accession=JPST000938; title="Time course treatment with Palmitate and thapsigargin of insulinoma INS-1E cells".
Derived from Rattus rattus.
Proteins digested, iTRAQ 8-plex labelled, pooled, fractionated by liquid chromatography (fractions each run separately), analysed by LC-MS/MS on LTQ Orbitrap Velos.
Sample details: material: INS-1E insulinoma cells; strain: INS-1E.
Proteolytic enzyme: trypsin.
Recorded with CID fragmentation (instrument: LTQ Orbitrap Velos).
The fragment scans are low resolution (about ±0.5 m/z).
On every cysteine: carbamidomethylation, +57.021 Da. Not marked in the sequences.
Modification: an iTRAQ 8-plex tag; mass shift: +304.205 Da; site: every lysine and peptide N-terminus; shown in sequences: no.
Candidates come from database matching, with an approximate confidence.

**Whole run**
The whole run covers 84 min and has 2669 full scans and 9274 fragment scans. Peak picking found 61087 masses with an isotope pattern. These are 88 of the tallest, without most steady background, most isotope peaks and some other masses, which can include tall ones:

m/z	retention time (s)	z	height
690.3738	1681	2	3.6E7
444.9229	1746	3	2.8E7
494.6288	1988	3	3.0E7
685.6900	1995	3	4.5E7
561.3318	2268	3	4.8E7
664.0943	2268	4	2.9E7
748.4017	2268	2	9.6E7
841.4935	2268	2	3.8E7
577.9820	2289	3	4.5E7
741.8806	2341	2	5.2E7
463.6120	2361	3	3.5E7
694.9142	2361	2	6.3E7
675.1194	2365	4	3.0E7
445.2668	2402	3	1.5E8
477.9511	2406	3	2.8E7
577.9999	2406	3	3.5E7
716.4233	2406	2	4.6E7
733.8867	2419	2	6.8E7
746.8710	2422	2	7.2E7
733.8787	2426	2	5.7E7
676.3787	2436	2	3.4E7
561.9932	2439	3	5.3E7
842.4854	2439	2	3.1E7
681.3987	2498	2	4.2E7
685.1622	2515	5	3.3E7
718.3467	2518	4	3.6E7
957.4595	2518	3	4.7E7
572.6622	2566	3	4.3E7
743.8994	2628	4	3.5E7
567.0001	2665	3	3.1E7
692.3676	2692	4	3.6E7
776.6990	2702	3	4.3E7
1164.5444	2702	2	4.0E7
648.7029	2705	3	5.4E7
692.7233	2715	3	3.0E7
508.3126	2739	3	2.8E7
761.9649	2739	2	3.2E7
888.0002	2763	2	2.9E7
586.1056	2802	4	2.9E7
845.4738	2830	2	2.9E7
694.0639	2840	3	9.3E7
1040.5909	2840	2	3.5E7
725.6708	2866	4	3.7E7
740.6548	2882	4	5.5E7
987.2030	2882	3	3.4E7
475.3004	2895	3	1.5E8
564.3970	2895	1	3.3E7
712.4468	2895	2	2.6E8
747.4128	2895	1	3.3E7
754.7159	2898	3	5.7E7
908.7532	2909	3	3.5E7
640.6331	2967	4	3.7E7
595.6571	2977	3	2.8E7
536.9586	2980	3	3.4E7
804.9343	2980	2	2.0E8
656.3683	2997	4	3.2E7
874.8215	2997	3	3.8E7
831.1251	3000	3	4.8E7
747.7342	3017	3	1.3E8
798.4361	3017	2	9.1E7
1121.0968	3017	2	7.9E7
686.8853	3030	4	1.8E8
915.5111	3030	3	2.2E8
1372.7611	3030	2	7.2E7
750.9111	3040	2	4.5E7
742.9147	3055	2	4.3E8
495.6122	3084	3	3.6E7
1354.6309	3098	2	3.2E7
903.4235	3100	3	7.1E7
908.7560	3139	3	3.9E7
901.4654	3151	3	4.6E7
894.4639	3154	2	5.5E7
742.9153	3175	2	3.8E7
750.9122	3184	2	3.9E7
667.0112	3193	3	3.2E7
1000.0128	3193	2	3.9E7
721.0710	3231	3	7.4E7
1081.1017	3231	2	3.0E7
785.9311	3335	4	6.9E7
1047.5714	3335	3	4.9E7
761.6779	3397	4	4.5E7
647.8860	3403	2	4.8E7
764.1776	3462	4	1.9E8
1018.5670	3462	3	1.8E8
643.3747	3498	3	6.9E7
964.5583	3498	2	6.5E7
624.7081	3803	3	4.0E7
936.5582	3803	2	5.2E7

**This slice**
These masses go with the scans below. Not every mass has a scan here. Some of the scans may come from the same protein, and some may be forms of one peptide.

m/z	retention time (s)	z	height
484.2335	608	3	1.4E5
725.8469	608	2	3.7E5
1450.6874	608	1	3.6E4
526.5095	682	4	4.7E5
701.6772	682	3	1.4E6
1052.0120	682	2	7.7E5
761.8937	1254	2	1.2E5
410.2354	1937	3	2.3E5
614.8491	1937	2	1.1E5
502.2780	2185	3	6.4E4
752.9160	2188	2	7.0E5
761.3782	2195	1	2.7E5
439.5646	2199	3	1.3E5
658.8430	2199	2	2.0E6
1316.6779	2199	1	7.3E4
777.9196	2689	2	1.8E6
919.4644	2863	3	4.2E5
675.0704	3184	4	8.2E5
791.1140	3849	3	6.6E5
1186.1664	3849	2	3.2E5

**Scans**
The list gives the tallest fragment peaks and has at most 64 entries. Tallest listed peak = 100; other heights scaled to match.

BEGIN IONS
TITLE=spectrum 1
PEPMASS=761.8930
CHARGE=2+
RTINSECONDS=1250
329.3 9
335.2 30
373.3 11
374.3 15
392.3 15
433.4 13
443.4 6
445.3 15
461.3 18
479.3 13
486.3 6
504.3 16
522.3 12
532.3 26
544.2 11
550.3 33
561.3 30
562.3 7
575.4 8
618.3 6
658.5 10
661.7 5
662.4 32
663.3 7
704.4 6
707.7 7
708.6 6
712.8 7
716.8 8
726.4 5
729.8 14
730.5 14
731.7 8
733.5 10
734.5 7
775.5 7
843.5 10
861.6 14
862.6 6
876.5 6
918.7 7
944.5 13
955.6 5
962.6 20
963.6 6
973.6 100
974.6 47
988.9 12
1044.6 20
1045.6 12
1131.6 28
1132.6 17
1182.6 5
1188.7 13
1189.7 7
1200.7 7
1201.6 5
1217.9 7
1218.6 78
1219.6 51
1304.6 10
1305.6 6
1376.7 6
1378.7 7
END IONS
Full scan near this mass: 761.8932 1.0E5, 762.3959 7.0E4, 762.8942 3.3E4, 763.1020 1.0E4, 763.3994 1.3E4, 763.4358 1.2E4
Putative peptide: SSAPTITPECR
Reliability: high
From: Secretogranin-1 (Chgb, O35314, Rattus norvegicus)
Explained peaks:
y2	335.2
b1	392.3
b2-18	461.3
b2	479.3
a3	522.3
b3-18	532.3
y4-17	544.2
b3	550.3
y4	561.3
y4 M+1	562.3
y5	662.4
y5 M+1	663.3
b5-18	730.5
b5-18 M+1	731.7
y6	775.5
b6-18	843.5
b6	861.6
b6 M+1	862.6
y7	876.5
b7-18	944.5
y8-18	955.6
b7	962.6
b7 M+1	963.6
y8	973.6
y8 M+1	974.6
y9	1044.6
y9 M+1	1045.6
y10	1131.6
y10 M+1	1132.6
b9	1188.7
b9 M+1	1189.7

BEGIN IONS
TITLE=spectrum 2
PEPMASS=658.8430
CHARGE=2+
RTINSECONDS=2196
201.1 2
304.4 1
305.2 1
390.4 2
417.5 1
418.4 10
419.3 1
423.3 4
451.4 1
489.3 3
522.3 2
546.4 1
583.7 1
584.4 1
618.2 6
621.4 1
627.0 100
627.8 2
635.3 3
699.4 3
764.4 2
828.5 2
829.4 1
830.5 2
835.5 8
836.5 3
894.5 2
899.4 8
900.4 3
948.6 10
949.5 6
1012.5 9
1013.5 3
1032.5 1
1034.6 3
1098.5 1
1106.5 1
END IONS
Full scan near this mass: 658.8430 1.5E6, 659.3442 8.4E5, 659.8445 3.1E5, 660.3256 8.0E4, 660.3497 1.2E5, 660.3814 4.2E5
Putative peptide: LAEM(+15.99)ETFR
Reliability: fairly high
From: Ceramide transfer protein (Cert1, D4ACN6, Rattus norvegicus)
Explained peaks:
a1	390.4
b1	418.4
b1 M+1	419.3
y3	423.3
b2	489.3
y5	699.4
y6	828.5
y6 M+1	829.4
b5	894.5
y7	899.4
y7 M+1	900.4

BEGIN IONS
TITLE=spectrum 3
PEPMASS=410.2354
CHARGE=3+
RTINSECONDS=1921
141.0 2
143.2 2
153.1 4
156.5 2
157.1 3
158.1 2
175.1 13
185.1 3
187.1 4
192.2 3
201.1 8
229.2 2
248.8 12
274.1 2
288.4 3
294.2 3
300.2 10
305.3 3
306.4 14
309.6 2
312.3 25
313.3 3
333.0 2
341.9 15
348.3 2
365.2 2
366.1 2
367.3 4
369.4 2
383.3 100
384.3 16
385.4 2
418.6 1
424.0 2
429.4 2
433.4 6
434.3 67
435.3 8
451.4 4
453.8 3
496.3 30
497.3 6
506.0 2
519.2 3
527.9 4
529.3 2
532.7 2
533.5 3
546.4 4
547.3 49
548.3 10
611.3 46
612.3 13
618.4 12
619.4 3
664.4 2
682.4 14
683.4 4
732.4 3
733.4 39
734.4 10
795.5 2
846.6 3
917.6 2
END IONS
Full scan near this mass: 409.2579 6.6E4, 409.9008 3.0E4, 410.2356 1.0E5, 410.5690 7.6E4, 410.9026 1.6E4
Putative peptide: ELADIAHR
Reliability: high
From: Fructose-bisphosphate aldolase A (Aldoa, P05065, Rattus norvegicus)
Explained peaks:
y1	175.1
y3^2	192.2
y4^2	248.8
y2-18	294.2
y5^2	306.4
y2	312.3
y6^2	341.9
b4^2	367.3
y3	383.3
y3 M+1	384.3
b1	434.3
b1 M+1	435.3
y4	496.3
y4 M+1	497.3
b7^2	527.9
b2-18	529.3
b2	547.3
b2 M+1	548.3
y5	611.3
y5 M+1	612.3
b3	618.4
b3 M+1	619.4
y6	682.4
y6 M+1	683.4
b4	733.4
b4 M+1	734.4
b5	846.6
b6	917.6

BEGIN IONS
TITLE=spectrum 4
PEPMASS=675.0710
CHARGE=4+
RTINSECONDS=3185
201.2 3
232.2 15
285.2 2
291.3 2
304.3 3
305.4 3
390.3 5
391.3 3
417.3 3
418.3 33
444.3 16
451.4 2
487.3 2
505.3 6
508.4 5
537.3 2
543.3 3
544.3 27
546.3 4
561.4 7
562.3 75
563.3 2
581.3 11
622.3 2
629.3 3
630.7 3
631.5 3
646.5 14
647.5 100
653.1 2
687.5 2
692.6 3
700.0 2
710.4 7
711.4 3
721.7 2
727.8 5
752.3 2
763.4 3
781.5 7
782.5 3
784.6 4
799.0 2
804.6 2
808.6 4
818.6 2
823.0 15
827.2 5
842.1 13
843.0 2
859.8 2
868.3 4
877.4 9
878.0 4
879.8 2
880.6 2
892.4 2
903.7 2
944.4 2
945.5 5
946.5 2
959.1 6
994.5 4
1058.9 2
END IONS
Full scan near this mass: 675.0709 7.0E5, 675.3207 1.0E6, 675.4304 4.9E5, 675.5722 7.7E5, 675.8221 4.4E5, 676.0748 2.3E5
Putative peptide: LQDFHQW(+31.99)YLDAYAEHPDGR
Reliability: fairly high
From: Condensin-2 complex subunit H2 (Ncaph2, Q4V8I2, Rattus norvegicus)
Explained peaks:
y2	232.2
a1	390.3
b1	418.3
y4	444.3
y9^2	508.4
b2	546.3
y5	581.3
b7^2	646.5
y6	710.4
y6 M+1	711.4
b8^2	727.8
y7-18	763.4
y7	781.5
y7 M+1	782.5
b4	808.6
b17^3	823.0
b10^2	842.1
b11^2 or y14^2	877.4
y8	944.4
b12^2	959.1
b13^2	994.5

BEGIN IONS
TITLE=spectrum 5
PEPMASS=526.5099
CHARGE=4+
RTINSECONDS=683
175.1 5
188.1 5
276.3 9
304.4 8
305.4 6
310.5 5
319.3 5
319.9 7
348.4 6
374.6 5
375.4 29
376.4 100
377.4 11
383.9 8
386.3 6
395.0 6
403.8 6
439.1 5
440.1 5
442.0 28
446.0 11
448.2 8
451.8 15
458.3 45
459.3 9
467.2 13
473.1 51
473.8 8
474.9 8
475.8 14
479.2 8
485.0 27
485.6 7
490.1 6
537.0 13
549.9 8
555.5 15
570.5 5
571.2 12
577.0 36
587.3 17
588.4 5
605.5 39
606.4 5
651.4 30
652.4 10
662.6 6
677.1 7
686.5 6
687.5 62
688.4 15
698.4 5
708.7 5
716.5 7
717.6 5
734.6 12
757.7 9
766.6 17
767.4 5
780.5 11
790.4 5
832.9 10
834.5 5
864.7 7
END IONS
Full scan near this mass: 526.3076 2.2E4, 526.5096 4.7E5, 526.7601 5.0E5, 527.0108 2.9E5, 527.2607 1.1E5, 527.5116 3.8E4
Putative peptide: APVDNRDHNEEM(+15.99)VTR
Reliability: high
From: Secretogranin-1 (Chgb, O35314, Rattus norvegicus)
Explained peaks:
y1	175.1
y2	276.3
a1	348.4
y3	375.4
b1	376.4
b1 M+1	377.4
b9^3	442.0
y7^2	448.2
y11^3	473.1
b10^3	485.0
b7^2	537.0
y14^3 or b12^3	577.0
b8^2	605.5
y5	651.4
y5 M+1	652.4
b9^2	662.6
b4	687.5
b4 M+1	688.4
y12^2	766.6
y6	780.5

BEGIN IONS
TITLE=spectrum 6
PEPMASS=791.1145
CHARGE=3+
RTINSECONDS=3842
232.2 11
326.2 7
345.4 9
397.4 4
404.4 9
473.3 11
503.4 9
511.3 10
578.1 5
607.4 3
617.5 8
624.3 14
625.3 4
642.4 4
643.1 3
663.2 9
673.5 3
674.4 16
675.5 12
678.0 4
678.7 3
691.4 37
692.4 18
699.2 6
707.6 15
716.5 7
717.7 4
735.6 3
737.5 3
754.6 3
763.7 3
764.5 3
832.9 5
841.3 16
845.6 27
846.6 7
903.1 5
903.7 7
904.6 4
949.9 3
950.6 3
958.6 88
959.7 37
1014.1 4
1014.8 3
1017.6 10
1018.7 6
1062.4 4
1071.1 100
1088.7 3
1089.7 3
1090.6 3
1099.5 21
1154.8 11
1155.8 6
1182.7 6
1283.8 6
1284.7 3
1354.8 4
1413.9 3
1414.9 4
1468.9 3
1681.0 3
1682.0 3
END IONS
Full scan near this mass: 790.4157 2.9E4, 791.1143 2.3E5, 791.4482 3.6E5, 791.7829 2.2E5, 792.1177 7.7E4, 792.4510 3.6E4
Putative peptide: VVNVELPVEANLVW(+31.99)QLGR
Reliability: fairly high
From: Heat shock protein 105 kDa (Hsph1, Q66HA8, Rattus norvegicus)
Explained peaks:
y2	232.2
y3	345.4
b1	404.4
y4	473.3
b2	503.4
b3	617.5
b9^2	642.4
y5-18	673.5
y5-17	674.4
b10^2	678.0
y5	691.4
y5 M+1	692.4
y12^2	707.6
b4	716.5
b4 M+1	717.7
b13^2	841.3
b5	845.6
b5 M+1	846.6
b6	958.6
b6 M+1	959.7
b15^2	1014.1
y8	1017.6
y8 M+1	1018.7
b16^2	1071.1
y9	1088.7
b17^2	1099.5
b8	1154.8
b8 M+1	1155.8
b9	1283.8
b9 M+1	1284.7
b10	1354.8
y12	1413.9
b11	1468.9
b13	1681.0
b13 M+1	1682.0

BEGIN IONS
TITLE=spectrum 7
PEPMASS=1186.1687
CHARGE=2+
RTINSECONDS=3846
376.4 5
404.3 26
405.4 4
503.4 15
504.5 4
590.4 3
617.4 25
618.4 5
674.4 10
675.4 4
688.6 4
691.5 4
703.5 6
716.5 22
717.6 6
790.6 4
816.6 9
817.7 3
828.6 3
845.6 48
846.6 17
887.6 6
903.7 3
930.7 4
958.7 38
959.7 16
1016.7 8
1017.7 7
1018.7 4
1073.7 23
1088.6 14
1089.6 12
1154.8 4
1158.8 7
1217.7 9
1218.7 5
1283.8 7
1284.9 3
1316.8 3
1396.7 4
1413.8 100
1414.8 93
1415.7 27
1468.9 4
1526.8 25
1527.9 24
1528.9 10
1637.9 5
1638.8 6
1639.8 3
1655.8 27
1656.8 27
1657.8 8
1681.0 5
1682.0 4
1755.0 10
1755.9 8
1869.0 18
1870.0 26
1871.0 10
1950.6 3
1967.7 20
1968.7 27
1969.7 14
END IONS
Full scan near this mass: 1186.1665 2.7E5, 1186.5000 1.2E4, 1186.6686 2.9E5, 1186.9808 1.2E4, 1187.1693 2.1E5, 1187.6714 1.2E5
The same neutral mass as scan 6, in a different charge state and at about the same time. Shared peaks include scan 6's b6, b8, b9, b11, b13, y5, y9 and y12.
Putative peptide: VVNVELPVEANLVW(+31.99)QLGR
Reliability: fairly high
From: Heat shock protein 105 kDa (Hsph1, Q66HA8, Rattus norvegicus)
Explained peaks:
a1	376.4
b1	404.3
b1 M+1	405.4
b2	503.4
b2 M+1	504.5
b3	617.4
b3 M+1	618.4
y5-17	674.4
y5-17 M+1	675.4
a4	688.6
y5	691.5
b4	716.5
b4 M+1	717.6
y6	790.6
b5-17	828.6
b5	845.6
b5 M+1	846.6
y7	903.7
a6	930.7
b6	958.7
b6 M+1	959.7
y9	1088.6
y9 M+1	1089.6
b8	1154.8
y10	1217.7
y10 M+1	1218.7
b9	1283.8
b9 M+1	1284.9
y11	1316.8
y12-17	1396.7
y12	1413.8
y12 M+1	1414.8
b11	1468.9
y13	1526.8
y13 M+1	1527.9
y14-18	1637.9
y14-17	1638.8
y14-17 M+1	1639.8
y14	1655.8
y14 M+1	1656.8
b13	1681.0
b13 M+1	1682.0
y15	1755.0
y15 M+1	1755.9
y16	1869.0
y16 M+1	1870.0

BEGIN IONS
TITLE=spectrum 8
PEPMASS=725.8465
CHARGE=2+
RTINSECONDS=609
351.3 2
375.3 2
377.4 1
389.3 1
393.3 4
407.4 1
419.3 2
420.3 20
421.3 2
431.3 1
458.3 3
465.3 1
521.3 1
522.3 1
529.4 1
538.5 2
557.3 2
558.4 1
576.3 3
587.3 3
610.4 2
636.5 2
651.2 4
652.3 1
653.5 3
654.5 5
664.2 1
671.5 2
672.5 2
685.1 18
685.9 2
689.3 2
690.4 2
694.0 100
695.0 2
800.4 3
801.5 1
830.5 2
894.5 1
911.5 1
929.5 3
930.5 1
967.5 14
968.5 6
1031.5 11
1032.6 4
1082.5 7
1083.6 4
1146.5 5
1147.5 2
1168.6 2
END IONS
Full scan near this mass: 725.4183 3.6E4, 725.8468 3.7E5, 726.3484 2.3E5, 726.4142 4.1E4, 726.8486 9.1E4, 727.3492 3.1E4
Putative peptide: DHNEEM(+15.99)VTR
Reliability: high
From: Secretogranin-1 (Chgb, O35314, Rattus norvegicus)
Explained peaks:
y3	375.3
b1	420.3
b1 M+1	421.3
y5	651.2
y5 M+1	652.3
b3-18	653.5
b3-17	654.5
b3	671.5
b4	800.4
b4 M+1	801.5
b5	929.5
b5 M+1	930.5
y8	1031.5
y8 M+1	1032.6

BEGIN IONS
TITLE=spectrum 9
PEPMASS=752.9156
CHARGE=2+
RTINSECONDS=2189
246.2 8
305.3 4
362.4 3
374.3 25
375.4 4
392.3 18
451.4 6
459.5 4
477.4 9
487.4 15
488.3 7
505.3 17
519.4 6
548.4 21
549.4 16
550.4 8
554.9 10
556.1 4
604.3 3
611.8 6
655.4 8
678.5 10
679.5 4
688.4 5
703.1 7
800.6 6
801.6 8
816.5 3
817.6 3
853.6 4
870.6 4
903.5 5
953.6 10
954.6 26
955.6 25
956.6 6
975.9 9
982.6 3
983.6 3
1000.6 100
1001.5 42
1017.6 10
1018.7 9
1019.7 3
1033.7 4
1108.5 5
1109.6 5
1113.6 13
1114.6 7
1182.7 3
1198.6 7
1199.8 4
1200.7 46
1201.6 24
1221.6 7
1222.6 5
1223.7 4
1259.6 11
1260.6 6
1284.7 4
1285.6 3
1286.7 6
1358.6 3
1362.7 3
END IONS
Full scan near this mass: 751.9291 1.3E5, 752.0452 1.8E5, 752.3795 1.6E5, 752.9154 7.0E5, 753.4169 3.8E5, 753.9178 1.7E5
Putative peptide: SIPSQAEIEAR
Reliability: high
From: Zinc finger FYVE-type containing 19 (Zfyve19, A0A8I6GL48, Rattus norvegicus)
Explained peaks:
y2	246.2
b1	392.3
a2	477.4
b2-18	487.4
b2	505.3
y10-18^2	548.4
y6	688.4
b5-17	800.6
y7	816.5
b5	817.6
b6-18	870.6
y8	903.5
y9-18	982.6
y9	1000.6
y9 M+1	1001.5
b7	1017.6
y10	1113.6
y10 M+1	1114.6
b9	1259.6
b9 M+1	1260.6

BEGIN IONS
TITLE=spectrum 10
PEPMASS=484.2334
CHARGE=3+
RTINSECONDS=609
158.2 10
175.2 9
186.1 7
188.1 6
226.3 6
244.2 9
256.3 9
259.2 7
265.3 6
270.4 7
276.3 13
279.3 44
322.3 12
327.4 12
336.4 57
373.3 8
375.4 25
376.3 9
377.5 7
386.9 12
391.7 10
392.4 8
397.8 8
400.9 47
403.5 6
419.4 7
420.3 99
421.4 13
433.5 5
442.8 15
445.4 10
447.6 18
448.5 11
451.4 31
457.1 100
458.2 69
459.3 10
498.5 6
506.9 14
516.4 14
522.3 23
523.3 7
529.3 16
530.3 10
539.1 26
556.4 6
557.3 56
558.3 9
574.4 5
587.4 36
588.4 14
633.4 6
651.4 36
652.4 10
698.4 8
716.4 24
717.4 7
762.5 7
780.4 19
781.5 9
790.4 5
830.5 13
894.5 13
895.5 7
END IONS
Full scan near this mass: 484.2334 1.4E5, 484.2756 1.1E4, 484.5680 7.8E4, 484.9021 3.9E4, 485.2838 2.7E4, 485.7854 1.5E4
Same neutral mass as scan 8, in a different charge state and at about the same time. The peaks in common include that scan's b1, y3 and y5.
Putative peptide: DHNEEM(+15.99)VTR
Reliability: high
From: Secretogranin-1 (Chgb, O35314, Rattus norvegicus)
Explained peaks:
y1-17	158.2
y1	175.2
y3^2	188.1
y2-17	259.2
y2	276.3
b2^2	279.3
b3^2	336.4
y3	375.4
b4^2	400.9
b1	420.3
b1 M+1	421.4
y8^2	516.4
y4	522.3
y4 M+1	523.3
a2	529.3
b6^2	539.1
b2	557.3
b2 M+1	558.3
y5-18	633.4
y5	651.4
y5 M+1	652.4
y6	780.4
y6 M+1	781.5
y7	894.5
y7 M+1	895.5

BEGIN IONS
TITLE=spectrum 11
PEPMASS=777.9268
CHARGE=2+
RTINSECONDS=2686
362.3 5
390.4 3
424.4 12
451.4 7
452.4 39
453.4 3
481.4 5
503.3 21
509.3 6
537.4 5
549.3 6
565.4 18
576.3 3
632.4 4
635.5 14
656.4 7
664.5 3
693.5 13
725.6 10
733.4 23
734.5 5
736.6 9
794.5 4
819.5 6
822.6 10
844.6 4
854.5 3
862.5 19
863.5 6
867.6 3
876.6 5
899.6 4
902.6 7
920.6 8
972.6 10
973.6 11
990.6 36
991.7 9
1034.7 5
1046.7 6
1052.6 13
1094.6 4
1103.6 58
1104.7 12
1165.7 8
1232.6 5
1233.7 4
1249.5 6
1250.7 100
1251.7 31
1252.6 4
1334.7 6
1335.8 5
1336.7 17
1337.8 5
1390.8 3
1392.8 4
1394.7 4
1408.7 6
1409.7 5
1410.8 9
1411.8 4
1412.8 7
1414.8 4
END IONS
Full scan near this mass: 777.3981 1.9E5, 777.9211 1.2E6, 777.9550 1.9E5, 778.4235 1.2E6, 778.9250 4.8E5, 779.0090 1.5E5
Putative peptide: FIQETELSQR
Reliability: high
From: Condensin-2 complex subunit H2 (Ncaph2, Q4V8I2, Rattus norvegicus)
Explained peaks:
y3	390.4
a1	424.4
b1	452.4
b1 M+1	453.4
y4	503.3
a2	537.4
b2	565.4
y5	632.4
b3	693.5
y6	733.4
y6 M+1	734.5
a4	794.5
b4	822.6
y7	862.5
y7 M+1	863.5
y8-18	972.6
y8-17	973.6
y8	990.6
y8 M+1	991.7
b6-18	1034.7
b6	1052.6
y9	1103.6
y9 M+1	1104.7
b7	1165.7

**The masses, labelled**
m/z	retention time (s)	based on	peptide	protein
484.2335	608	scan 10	DHNEEM(+15.99)VTR	Chgb
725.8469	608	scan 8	DHNEEM(+15.99)VTR	Chgb
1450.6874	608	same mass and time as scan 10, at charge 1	DHNEEM(+15.99)VTR	Chgb
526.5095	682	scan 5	APVDNRDHNEEM(+15.99)VTR	Chgb
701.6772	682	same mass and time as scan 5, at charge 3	APVDNRDHNEEM(+15.99)VTR	Chgb
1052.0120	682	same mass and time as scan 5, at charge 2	APVDNRDHNEEM(+15.99)VTR	Chgb
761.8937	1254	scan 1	SSAPTITPECR	Chgb
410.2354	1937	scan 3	ELADIAHR	Aldoa
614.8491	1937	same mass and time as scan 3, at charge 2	ELADIAHR	Aldoa
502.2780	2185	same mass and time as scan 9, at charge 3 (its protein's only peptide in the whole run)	SIPSQAEIEAR	Zfyve19 (rests on one peptide)
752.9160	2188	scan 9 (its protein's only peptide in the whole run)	SIPSQAEIEAR	Zfyve19 (rests on one peptide)
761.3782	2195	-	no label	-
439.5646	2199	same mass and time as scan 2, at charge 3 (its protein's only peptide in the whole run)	LAEM(+15.99)ETFR	Cert1 (rests on one peptide)
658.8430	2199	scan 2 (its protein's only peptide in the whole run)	LAEM(+15.99)ETFR	Cert1 (rests on one peptide)
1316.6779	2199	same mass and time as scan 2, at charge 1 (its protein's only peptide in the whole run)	LAEM(+15.99)ETFR	Cert1 (rests on one peptide)
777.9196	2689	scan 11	FIQETELSQR	Ncaph2
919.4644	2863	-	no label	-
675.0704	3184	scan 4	LQDFHQW(+31.99)YLDAYAEHPDGR	Ncaph2
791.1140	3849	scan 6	VVNVELPVEANLVW(+31.99)QLGR	Hsph1
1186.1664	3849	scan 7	VVNVELPVEANLVW(+31.99)QLGR	Hsph1

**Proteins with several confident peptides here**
- Scans 1, 5, 8 and 10: 3 peptides of Secretogranin-1 (Chgb, O35314, Rattus norvegicus). These scans cover residues 21-35 and 48-58 of its 675 residues.
- Scans 4 and 11: 2 peptides of Condensin-2 complex subunit H2 (Ncaph2, Q4V8I2, Rattus norvegicus). These scans cover residues 298-316 and 434-443 of its 554 residues.